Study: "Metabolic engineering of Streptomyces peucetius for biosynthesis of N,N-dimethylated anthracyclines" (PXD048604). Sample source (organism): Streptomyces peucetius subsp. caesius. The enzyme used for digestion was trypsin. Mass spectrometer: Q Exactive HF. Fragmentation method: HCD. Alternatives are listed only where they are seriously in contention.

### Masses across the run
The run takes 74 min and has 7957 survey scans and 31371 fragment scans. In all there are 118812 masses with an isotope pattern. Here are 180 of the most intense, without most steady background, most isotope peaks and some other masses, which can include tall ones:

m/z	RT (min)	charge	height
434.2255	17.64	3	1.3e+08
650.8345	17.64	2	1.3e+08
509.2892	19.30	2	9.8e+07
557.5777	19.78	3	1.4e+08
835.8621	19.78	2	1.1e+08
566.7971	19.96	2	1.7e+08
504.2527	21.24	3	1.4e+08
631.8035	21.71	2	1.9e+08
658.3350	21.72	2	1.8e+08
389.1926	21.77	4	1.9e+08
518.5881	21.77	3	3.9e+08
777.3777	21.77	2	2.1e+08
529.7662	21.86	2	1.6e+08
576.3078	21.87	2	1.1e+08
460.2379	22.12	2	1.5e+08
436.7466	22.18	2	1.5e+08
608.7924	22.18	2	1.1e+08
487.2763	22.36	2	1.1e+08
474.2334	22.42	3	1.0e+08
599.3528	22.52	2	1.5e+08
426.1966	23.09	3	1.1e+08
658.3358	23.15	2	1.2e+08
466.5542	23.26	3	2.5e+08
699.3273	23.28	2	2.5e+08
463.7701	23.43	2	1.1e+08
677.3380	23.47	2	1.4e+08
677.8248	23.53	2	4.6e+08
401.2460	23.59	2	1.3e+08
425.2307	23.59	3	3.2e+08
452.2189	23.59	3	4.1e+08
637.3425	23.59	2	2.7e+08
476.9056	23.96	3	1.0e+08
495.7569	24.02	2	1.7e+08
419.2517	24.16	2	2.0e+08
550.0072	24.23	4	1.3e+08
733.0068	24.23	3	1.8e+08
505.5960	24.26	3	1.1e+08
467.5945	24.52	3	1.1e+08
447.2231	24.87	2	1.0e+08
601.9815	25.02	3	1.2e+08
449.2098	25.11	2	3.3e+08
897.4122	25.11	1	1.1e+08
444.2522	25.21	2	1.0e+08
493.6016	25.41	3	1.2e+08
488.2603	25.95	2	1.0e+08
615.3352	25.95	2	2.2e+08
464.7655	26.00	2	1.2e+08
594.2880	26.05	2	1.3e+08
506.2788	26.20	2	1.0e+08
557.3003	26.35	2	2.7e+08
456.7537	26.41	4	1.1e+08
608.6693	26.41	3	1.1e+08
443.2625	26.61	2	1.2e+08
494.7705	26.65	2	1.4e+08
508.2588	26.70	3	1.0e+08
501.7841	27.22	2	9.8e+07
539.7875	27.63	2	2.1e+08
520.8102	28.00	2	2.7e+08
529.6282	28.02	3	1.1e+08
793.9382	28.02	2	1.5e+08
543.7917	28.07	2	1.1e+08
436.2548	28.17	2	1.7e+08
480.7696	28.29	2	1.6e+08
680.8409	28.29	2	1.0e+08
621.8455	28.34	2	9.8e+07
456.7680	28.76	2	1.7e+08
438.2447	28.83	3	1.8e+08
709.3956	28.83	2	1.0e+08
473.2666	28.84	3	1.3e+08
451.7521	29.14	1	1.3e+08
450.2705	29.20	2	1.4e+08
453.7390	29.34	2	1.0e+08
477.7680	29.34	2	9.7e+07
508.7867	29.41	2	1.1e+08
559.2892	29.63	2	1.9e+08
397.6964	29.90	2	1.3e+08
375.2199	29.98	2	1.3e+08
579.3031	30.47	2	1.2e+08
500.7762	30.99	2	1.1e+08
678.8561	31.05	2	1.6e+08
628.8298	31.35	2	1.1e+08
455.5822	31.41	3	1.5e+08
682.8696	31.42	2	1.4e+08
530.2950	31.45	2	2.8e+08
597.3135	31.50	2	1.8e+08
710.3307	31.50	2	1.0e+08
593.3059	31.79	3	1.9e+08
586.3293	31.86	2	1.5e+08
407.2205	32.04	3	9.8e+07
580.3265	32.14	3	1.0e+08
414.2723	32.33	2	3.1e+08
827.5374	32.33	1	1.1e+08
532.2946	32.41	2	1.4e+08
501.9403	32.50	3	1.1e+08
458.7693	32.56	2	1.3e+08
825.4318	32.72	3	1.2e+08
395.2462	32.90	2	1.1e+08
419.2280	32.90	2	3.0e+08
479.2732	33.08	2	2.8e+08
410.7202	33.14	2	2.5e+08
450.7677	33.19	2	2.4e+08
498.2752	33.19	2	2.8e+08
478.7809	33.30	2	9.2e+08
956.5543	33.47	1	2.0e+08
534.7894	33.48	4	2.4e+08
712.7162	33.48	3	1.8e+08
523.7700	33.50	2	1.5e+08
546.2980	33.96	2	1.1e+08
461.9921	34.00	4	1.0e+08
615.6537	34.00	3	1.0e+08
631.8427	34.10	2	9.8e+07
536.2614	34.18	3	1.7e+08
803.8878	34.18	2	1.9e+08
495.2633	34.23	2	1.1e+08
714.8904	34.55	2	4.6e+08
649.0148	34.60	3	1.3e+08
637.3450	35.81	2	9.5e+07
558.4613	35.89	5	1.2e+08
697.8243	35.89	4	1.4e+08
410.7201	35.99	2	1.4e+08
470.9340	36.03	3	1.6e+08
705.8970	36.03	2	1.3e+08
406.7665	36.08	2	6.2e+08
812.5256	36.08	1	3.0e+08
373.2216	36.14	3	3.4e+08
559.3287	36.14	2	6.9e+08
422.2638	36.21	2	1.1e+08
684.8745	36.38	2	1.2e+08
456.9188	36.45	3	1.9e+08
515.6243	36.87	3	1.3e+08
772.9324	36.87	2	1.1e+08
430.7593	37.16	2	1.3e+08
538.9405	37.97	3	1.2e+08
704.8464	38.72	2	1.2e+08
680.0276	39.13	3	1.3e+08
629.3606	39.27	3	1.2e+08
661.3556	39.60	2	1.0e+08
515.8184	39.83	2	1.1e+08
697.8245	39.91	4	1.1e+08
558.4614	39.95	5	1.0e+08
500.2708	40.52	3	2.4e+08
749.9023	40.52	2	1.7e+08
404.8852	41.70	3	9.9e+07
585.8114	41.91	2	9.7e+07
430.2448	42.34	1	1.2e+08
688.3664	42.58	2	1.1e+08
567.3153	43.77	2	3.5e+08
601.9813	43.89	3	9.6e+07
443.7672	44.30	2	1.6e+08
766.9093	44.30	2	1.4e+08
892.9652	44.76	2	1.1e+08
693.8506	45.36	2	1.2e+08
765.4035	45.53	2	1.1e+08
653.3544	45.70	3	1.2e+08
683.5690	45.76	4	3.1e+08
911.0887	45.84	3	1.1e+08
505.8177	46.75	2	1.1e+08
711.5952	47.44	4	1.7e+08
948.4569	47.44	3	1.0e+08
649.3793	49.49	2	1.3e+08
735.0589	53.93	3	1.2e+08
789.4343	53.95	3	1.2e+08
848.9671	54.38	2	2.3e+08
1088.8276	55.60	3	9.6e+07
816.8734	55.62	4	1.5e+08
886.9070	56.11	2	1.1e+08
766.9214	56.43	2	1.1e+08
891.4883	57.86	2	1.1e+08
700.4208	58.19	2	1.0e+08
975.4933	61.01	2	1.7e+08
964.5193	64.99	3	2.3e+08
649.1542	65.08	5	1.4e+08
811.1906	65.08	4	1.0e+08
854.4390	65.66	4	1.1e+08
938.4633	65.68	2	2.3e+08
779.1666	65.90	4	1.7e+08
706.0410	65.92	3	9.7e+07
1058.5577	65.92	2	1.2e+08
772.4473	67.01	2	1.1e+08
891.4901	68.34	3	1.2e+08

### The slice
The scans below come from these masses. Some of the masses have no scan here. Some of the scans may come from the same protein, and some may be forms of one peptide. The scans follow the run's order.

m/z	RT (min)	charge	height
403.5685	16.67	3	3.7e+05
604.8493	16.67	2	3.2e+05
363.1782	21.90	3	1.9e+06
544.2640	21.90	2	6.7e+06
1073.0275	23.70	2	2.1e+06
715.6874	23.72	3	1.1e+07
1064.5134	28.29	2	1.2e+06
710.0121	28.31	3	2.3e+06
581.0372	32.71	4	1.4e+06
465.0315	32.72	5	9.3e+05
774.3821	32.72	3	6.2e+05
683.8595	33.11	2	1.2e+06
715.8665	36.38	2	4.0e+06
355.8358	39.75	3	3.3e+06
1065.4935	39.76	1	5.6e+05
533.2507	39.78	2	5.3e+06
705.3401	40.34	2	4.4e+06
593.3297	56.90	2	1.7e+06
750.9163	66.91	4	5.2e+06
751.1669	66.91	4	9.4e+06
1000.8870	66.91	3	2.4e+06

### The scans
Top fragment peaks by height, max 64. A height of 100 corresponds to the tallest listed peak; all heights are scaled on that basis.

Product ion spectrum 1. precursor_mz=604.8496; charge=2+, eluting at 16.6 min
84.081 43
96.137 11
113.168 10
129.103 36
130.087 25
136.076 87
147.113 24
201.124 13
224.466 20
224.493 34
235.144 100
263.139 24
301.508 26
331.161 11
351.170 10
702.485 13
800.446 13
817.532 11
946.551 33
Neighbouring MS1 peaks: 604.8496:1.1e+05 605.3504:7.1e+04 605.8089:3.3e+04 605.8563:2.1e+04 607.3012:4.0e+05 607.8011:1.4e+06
Peptide: YVEDKKTVVK [90%]
Ions assigned: 235.144 a2; 136.076 Imm-Y; 84.081 Imm-K-NH3; 129.103 y1-H2O; 946.551 y8; 130.087 y1-NH3; 263.139 b2; 147.113 y1; 702.485 y6; 201.124 internal TV

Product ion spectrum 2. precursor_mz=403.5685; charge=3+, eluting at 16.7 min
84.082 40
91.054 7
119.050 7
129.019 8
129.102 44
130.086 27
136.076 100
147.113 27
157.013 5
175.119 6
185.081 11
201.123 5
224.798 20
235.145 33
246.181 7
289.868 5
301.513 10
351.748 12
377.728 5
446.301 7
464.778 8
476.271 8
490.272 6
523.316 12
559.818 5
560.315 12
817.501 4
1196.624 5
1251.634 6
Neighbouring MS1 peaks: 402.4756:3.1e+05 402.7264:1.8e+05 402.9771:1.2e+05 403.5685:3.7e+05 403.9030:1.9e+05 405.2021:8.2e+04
Peptide: YVEDKKTVVK [99%]
Ions assigned: 136.076 Imm-Y; 129.102 y1-H2O; 84.082 Imm-K-NH3; 235.145 a2; 130.086 y1-NH3; 147.113 y1; 351.748 y6 2+; 523.316 y9 2+; 464.778 y8-H2O 2+; 246.181 y2; 446.301 y4; 201.123 internal TV

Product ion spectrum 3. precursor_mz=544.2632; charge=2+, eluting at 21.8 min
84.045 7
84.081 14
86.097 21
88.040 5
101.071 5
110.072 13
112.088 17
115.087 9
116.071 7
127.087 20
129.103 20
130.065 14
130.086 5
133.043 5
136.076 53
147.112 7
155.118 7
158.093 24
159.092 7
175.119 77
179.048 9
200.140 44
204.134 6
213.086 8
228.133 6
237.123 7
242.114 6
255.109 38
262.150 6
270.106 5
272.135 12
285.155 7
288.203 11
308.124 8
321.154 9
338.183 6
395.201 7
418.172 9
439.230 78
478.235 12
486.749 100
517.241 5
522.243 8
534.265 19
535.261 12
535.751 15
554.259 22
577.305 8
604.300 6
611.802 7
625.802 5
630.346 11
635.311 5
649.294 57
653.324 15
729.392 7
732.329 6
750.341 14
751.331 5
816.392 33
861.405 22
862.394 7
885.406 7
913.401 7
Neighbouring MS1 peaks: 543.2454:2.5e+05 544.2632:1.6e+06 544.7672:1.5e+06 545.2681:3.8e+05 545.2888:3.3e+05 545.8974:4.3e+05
Peptide: DRYVDTYR [99%]
Ions assigned: 486.749 y7 2+; 439.230 y3; 175.119 y1; 649.294 b5; 136.076 Imm-Y; 255.109 b2-NH3; 816.392 y6; 158.093 y1-NH3; 554.259 y4; 534.265 b4; 112.088 Imm-R-NH3; 653.324 y5; 535.751 precursor-NH3 2+; 750.341 b6; 478.235 y7-NH3 2+; 272.135 b2; 535.261 precursor-H2O 2+; 418.172 b3-NH3; 321.154 y2-NH3; 913.401 b7; 885.406 a7; 732.329 b6-H2O; 338.183 y2; 635.311 y5-H2O; 88.040 a1; 517.241 b4-NH3

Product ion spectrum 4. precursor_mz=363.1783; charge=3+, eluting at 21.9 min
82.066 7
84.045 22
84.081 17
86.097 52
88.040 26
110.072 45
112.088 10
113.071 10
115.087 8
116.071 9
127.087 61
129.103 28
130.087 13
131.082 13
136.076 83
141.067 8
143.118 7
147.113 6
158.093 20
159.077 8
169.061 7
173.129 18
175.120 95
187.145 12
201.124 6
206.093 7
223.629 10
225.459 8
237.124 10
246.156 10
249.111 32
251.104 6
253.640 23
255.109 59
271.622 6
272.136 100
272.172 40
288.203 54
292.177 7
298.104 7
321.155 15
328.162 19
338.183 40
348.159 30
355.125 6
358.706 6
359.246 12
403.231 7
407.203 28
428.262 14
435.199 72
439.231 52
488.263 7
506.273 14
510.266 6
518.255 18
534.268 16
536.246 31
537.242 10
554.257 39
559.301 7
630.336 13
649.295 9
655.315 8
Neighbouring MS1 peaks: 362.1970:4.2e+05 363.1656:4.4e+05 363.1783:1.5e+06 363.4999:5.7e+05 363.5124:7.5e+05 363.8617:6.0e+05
Same neutral mass as scan 3, in a different charge state and at about the same time. Recurring here: that scan's b2, b4, b5, y1, y2, y3 and y4.
Peptide: DRYVDTYR [99%]
Ions assigned: 272.136 b2; 175.120 y1; 136.076 Imm-Y; 435.199 b3; 255.109 b2-NH3; 439.231 y3; 338.183 y2; 554.257 y4; 536.246 y4-H2O; 407.203 a3; 88.040 a1; 158.093 y1-NH3; 534.268 b4; 321.155 y2-NH3; 506.273 a4; 112.088 Imm-R-NH3; 649.295 b5

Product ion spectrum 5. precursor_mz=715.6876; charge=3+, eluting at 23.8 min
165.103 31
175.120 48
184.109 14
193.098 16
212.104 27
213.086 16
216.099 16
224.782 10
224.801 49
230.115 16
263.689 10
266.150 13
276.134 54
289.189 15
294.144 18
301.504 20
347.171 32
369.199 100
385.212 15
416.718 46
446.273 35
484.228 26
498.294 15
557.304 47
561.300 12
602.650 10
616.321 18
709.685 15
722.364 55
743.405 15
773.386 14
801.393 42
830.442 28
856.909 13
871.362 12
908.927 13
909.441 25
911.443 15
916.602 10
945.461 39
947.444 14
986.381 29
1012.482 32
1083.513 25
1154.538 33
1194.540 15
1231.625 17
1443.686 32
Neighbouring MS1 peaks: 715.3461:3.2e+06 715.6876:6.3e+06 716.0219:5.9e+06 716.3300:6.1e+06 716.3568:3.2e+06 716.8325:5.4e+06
Peptide: QTVSQGTPDGTKDSSVGPVER [99%]
Ions assigned: 722.364 y14 2+; 175.120 y1; 557.304 y5; 801.393 y16 2+; 945.461 y9; 1443.686 y14; 830.442 y8; 212.104 b2-H2O; 616.321 y12 2+; 1231.625 y12; 230.115 b2; 213.086 b2-NH3; 385.212 y3-H2O; 743.405 y7; 709.685 precursor-H2O 3+; 908.927 y18 2+; 856.909 y17-NH3 2+
Probably co-isolated: GYTYDRDDVTAR (2+), giving 446.273 y4; 561.300 y5; 871.362 b7; 986.381 b8

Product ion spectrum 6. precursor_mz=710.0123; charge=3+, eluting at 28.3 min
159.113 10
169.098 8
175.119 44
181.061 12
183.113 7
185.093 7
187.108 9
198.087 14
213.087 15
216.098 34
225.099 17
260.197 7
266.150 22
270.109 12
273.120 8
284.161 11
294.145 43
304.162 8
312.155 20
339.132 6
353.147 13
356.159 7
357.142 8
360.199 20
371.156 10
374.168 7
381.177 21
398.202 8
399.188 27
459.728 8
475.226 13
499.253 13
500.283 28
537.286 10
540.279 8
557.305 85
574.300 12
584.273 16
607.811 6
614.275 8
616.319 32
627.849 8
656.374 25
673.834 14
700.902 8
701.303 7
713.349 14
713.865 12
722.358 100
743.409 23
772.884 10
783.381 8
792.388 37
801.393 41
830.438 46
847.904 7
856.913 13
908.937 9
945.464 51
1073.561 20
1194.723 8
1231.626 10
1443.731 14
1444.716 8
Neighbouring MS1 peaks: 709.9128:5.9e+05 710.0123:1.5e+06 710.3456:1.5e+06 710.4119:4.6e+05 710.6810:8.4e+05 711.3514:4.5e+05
Compared with scan 5, this peptide measures about 17.03 Da lighter. Shared peaks include that scan's y7, y8, y9, y12, y12 2+, y14 2+, y16 2+ and y18 2+. Moved by the same mass: that scan's b2 to 213.087.
Peptide: (pyro)-QTVSQGTPDGTKDSSVGPVER [99%]
Ions assigned: 722.358 y14 2+; 557.305 y5; 945.464 y9; 830.438 y8; 175.119 y1; 294.145 b3-H2O; 801.393 y16 2+; 792.388 y16-H2O 2+; 216.098 internal SQ; 616.319 y12 2+; 500.283 y4; 399.188 b4; 656.374 y6; 743.409 y7; 381.177 b4-H2O; 1073.561 y10; 312.155 b3; 584.273 b6; 213.087 b2; 198.087 internal SQ-H2O; 713.349 y14-H2O 2+; 673.834 y13 2+; 856.913 y17-NH3 2+; 499.253 internal PDGTK; 270.109 internal PDG; 284.161 a3; 1231.626 y12; 159.113 internal VS-CO; 772.884 y15 2+; 371.156 internal GTPD; 537.286 y10 2+; 187.108 internal VS; 908.937 y18 2+; 169.098 internal VS-H2O; 540.279 y5-NH3; 304.162 y2; 273.120 internal SQG; 614.275 internal PDGTKD; 374.168 internal SQGT; 185.093 a2; 607.811 y12-NH3 2+

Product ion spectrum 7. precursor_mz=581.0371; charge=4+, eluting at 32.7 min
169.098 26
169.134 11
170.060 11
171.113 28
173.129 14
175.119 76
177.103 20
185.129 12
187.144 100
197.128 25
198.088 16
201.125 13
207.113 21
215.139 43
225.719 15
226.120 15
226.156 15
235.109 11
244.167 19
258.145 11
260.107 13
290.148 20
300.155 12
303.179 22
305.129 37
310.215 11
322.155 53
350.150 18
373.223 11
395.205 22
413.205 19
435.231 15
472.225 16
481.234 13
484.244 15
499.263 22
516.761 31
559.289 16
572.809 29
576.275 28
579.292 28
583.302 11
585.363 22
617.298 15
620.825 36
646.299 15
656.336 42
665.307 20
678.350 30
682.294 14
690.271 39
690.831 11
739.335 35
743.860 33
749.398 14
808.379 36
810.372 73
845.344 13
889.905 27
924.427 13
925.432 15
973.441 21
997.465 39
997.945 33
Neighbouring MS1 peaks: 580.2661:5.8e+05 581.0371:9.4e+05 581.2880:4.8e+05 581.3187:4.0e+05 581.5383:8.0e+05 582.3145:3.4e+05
Peptide: ITIGSAYEMDKDEHTEIRGR [99%]
Ions assigned: 187.144 a2; 175.119 y1; 215.139 b2; 997.465 y17 2+; 808.379 y13 2+; 620.825 y10 2+; 743.860 y12 2+; 889.905 y14 2+; 197.128 b2-H2O; 499.263 y8 2+; 665.307 y17 3+; 646.299 y16 3+; 925.432 y15 2+; 258.145 internal IGS; 310.215 b3-H2O

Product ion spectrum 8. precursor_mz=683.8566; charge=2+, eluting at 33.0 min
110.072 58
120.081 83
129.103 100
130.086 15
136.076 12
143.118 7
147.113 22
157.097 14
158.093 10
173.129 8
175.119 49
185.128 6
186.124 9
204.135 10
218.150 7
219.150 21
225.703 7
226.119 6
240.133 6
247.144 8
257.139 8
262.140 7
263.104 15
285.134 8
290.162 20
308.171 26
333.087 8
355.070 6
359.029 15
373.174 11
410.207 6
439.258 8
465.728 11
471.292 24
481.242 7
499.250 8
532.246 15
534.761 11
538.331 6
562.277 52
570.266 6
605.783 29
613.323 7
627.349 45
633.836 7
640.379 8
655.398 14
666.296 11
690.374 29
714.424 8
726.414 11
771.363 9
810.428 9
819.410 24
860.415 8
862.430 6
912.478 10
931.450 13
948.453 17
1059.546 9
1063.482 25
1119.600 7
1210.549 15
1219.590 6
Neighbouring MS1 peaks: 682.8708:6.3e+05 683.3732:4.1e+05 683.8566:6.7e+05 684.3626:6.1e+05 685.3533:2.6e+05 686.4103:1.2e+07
Peptide: GIHFADVPPSQAK [90%]
From: dTDP-4-dehydrorhamnose 3,5-epimerase (rfbC, A0ABY6I599)
Ions assigned: 129.103 y1-H2O; 120.081 Imm-F; 110.072 Imm-H; 627.349 y6; 308.171 b3; 819.410 b8-H2O; 147.113 y1; 290.162 b3-H2O; 130.086 y1-NH3; 726.414 y7; 912.478 y9; 1059.546 y10; 218.150 y2; 143.118 a2; 481.242 internal PPSQA; 410.207 b8-H2O 2+

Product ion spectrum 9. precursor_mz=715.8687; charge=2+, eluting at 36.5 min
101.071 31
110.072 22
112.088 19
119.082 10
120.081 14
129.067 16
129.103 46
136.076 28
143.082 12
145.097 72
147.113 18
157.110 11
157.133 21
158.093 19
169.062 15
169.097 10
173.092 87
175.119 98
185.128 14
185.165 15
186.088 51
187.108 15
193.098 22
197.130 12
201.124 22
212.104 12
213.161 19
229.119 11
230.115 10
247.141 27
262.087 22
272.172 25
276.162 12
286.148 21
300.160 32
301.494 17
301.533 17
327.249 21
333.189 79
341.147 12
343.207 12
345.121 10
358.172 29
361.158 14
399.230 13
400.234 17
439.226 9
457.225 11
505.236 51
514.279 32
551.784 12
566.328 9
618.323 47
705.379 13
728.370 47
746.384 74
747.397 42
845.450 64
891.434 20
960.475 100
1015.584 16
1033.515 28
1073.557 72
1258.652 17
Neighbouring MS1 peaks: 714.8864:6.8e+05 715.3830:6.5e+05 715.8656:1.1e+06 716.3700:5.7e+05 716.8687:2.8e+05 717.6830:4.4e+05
Peptide: TAGQLDVQLGDTGR [99%]
Ions assigned: 960.475 y9; 175.119 y1; 173.092 b2; 333.189 y3; 746.384 y7; 1073.557 y10; 145.097 a2; 845.450 y8; 505.236 y5; 186.088 internal GQ; 728.370 y7-H2O; 618.323 y6; 101.071 Imm-Q; 358.172 b4; 201.124 internal LD-CO; 158.093 y1-NH3; 112.088 Imm-R-NH3; 1258.652 y12; 129.067 internal AG; 212.104 b3-H2O; 341.147 b4-NH3; 157.110 y1-H2O; 229.119 internal LD; 230.115 b3

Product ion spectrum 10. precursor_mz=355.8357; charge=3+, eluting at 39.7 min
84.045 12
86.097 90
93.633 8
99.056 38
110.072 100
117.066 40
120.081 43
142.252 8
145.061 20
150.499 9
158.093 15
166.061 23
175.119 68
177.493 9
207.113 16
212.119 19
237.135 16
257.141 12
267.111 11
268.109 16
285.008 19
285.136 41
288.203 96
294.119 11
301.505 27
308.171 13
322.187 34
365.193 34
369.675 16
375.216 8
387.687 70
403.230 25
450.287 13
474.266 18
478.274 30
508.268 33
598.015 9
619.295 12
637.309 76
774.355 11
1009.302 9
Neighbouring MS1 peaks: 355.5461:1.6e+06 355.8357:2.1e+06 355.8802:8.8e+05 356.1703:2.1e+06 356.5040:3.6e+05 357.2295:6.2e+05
Peptide: GSFHEWFR [99%]
From: dTDP-4-dehydrorhamnose 3,5-epimerase (rfbC, A0ABY6I599)
Ions assigned: 110.072 Imm-H; 637.309 y4; 387.687 y5 2+; 175.119 y1; 120.081 Imm-F; 285.136 internal FH; 117.066 a2; 322.187 y2; 508.268 y3; 145.061 b2; 158.093 y1-NH3; 257.141 internal FH-CO; 619.295 y4-H2O; 84.045 Imm-E-H2O
Probably co-isolated: VHAGILADLR (3+), giving 237.135 b2; 288.203 y2; 308.171 b3; 365.193 b4; 403.230 y3; 474.266 y4; 478.274 b5

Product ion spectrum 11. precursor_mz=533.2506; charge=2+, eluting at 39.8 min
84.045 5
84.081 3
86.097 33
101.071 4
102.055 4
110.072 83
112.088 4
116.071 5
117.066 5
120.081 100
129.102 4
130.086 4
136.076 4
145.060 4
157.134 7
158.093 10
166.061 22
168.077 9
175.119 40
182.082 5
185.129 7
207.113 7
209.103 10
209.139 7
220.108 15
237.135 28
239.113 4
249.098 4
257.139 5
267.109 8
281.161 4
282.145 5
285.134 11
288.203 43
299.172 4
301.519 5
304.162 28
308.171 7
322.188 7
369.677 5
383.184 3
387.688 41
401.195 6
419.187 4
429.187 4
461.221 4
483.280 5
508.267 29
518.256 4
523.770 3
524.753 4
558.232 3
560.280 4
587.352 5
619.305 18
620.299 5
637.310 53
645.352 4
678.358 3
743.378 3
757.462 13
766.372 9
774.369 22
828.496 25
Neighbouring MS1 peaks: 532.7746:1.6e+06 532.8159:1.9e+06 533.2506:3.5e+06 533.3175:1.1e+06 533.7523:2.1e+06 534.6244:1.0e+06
Same neutral mass as scan 10, at another charge and at about the same time. Shared peaks include scan 10's b2, y1, y2, y3, y4 and y5 2+.
Peptide: GSFHEWFR [99%]
From: dTDP-4-dehydrorhamnose 3,5-epimerase (rfbC, A0ABY6I599)
Ions assigned: 120.081 Imm-F; 110.072 Imm-H; 637.310 y4; 387.688 y5 2+; 175.119 y1; 508.267 y3; 774.369 y5; 619.305 y4-H2O; 285.134 internal FH; 158.093 y1-NH3; 267.109 internal HE; 322.188 y2; 401.195 a4; 257.139 internal FH-CO; 84.045 Imm-E-H2O; 117.066 a2; 461.221 y6 2+; 145.060 b2; 429.187 b4; 239.113 internal HE-CO; 249.098 internal HE-H2O; 112.088 Imm-R-NH3; 102.055 Imm-E; 558.232 b5
Probably co-isolated: VHAGILADLR (2+), giving 237.135 b2; 288.203 y2; 308.171 b3; 587.352 y5; 757.462 y7; 828.496 y8

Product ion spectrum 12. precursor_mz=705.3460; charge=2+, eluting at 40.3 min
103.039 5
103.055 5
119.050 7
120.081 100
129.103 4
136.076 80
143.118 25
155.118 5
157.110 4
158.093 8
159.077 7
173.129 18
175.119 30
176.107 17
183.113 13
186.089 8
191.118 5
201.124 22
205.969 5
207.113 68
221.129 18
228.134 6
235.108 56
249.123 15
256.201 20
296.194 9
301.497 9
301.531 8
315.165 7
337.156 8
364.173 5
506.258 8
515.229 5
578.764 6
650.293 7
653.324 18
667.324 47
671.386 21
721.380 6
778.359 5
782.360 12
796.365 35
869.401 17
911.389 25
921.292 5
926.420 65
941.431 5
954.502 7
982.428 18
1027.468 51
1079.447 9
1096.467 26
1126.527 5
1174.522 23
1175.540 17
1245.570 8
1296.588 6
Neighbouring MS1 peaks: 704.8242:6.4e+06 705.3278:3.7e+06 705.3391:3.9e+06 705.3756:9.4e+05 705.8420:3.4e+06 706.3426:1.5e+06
Peptide: LSLNADEPTMYR [90%]
Ions assigned: 136.076 Imm-Y; 667.324 y5; 796.365 y6; 175.119 y1; 1096.467 y9; 911.389 y7; 201.124 b2; 982.428 y8; 173.129 a2; 183.113 b2-H2O; 296.194 b3-H2O; 1079.447 y9-NH3; 158.093 y1-NH3; 315.165 internal SLN; 650.293 y5-NH3; 1296.588 y11; 778.359 y6-H2O; 157.110 y1-H2O
Probably co-isolated: YAFTGSEFTTER (2+), giving 235.108 b2; 506.258 y4; 653.324 y5; 869.401 y7; 926.420 y8; 1027.468 y9; 1245.570 y11

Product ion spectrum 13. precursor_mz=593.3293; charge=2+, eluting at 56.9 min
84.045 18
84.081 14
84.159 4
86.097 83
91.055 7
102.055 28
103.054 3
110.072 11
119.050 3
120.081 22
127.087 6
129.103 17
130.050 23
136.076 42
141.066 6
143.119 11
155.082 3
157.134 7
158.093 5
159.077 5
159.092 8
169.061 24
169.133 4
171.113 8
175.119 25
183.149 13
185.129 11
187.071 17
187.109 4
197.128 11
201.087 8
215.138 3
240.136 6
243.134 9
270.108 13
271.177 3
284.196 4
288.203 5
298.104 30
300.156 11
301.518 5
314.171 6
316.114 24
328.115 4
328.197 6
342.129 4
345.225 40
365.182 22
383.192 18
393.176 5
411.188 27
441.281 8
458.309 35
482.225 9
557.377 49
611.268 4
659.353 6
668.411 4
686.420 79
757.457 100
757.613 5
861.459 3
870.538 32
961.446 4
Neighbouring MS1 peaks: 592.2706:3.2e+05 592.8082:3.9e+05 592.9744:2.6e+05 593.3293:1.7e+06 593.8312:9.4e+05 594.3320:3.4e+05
Peptide: EGELAEVLGLR [99%]
From: DUF6167 family protein (OGH68_06155, A0ABY6I284)
Ions assigned: 757.457 y7; 86.097 Imm-L/I; 686.420 y6; 557.377 y5; 345.225 y3; 458.309 y4; 870.538 y8; 298.104 b3-H2O; 102.055 a1; 411.188 b4-H2O; 175.119 y1; 316.114 b3; 169.061 b2-H2O; 84.045 Imm-E-H2O; 187.071 b2; 143.119 internal LG-CO; 185.129 internal LA; 300.156 internal GEL; 482.225 b5-H2O; 243.134 internal EL; 201.087 internal AE; 171.113 internal LG; 441.281 y4-NH3; 157.134 internal LA-CO; 328.197 y3-NH3; 314.171 internal ELA; 288.203 y2; 159.077 a2; 158.093 y1-NH3; 668.411 y6-H2O; 284.196 internal LGL; 611.268 b6-H2O; 215.138 internal EL-CO; 271.177 y2-NH3

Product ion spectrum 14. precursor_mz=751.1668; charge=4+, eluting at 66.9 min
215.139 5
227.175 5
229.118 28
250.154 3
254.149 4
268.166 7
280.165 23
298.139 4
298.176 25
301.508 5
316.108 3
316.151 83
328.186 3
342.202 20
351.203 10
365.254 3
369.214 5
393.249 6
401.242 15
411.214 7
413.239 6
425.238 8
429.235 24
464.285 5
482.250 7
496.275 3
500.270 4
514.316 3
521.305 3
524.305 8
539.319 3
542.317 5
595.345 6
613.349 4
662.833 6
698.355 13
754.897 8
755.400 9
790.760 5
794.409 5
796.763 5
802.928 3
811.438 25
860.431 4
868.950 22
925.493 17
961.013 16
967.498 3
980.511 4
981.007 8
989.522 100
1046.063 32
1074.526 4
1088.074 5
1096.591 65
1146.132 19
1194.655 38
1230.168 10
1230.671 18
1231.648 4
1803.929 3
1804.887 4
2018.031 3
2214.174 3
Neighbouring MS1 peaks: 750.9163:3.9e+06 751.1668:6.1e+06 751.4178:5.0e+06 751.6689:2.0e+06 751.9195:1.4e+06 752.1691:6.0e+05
Peptide: TVDLIAPVTIGALDLIASGRTEFTKQDR isolated at M+1 [99%]
Ions assigned: 989.522 y18 2+; 316.151 b3; 1096.591 y20 2+; 1194.655 y22 2+; 1046.063 y19 2+; 229.118 internal DL; 298.176 internal PVT; 811.438 y14 2+; 429.235 b4; 280.165 internal PVT-H2O; 868.950 y15 2+; 342.202 internal DLI; 1146.132 y21 2+; 1230.671 y23 2+ M+1; 925.493 y16 2+; 961.013 y17 2+; 401.242 a4; 698.355 y12 2+; 1230.168 y23 2+; 755.400 y13 2+ M+1; 754.897 y13 2+; 524.305 b5-H2O; 981.007 y18-NH3 2+; 268.166 internal APV; 662.833 y11 2+; 413.239 internal DLIA; 595.345 b6-H2O; 794.409 y6; 542.317 b5; 369.214 internal APVT; 215.139 internal TI; 1088.074 y20-NH3 2+; 227.175 internal LI; 796.763 y22 3+; 298.139 b3-H2O; 613.349 b6; 980.511 y18-H2O 2+; 860.431 y15-NH3 2+; 539.319 internal PVTIGA; 802.928 y14-NH3 2+; 328.186 internal VDL

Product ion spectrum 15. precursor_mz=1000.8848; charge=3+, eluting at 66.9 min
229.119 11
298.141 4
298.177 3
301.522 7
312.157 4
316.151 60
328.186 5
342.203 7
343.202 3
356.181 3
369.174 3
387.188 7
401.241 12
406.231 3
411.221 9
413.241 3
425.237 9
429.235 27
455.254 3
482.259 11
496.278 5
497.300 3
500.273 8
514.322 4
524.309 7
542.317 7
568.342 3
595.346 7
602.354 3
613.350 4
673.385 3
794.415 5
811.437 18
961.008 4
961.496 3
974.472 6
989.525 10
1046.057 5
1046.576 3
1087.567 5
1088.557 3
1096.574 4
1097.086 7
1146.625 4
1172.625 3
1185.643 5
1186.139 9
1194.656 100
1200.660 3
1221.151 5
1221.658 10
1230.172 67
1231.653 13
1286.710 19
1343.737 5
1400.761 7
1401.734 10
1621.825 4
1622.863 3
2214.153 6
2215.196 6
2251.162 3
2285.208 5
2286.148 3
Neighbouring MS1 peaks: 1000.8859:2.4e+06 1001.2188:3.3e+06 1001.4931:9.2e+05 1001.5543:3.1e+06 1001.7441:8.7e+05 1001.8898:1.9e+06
Peptide: TVDLIAPVTIGALDLIASGRTEFTKQDR [90%]
Ions assigned: 1194.656 y22 2+; 1230.172 y23 2+; 316.151 b3; 429.235 b4; 1286.710 y24 2+; 811.437 y14 2+; 401.241 a4; 229.119 internal DL; 989.525 y18 2+; 1221.658 y23-NH3 2+; 411.221 b4-H2O; 1186.139 y22-NH3 2+; 524.309 b5-H2O; 342.203 internal DLI; 542.317 b5; 1400.761 y26 2+; 595.346 b6-H2O; 1087.567 y20-H2O 2+; 1185.643 y22-H2O 2+; 794.415 y6; 328.186 internal VDL; 1221.151 y23-H2O 2+; 1046.057 y19 2+; 613.350 b6; 298.141 b3-H2O; 961.008 y17 2+; 1096.574 y20 2+; 514.322 a5; 298.177 internal PVT; 413.241 internal DLIA

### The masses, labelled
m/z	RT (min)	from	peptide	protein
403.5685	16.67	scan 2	YVEDKKTVVK	-
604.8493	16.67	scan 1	YVEDKKTVVK	-
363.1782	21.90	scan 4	DRYVDTYR	-
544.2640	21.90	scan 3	DRYVDTYR	-
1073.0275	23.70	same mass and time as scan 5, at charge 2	QTVSQGTPDGTKDSSVGPVER	-
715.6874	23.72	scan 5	QTVSQGTPDGTKDSSVGPVER	-
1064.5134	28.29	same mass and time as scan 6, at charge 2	(pyro)-QTVSQGTPDGTKDSSVGPVER	-
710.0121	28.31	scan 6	(pyro)-QTVSQGTPDGTKDSSVGPVER	-
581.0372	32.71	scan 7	ITIGSAYEMDKDEHTEIRGR	-
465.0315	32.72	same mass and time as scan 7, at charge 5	ITIGSAYEMDKDEHTEIRGR	-
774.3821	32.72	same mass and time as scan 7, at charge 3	ITIGSAYEMDKDEHTEIRGR	-
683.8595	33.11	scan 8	GIHFADVPPSQAK	rfbC
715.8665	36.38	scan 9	TAGQLDVQLGDTGR	-
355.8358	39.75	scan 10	GSFHEWFR	rfbC
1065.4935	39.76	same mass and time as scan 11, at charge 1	GSFHEWFR	rfbC
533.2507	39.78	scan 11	GSFHEWFR	rfbC
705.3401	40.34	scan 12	LSLNADEPTMYR	-
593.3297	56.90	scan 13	EGELAEVLGLR	DUF6167 family protein (A0ABY6I284)
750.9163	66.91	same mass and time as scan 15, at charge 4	TVDLIAPVTIGALDLIASGRTEFTKQDR	-
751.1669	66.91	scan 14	TVDLIAPVTIGALDLIASGRTEFTKQDR isolated at M+1	-
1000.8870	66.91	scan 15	TVDLIAPVTIGALDLIASGRTEFTKQDR	-

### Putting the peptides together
- Scans 8, 10 and 11: 2 peptides of dTDP-4-dehydrorhamnose 3,5-epimerase (rfbC, A0ABY6I599). These scans cover residues 22-29 and 58-70 of its 198 residues.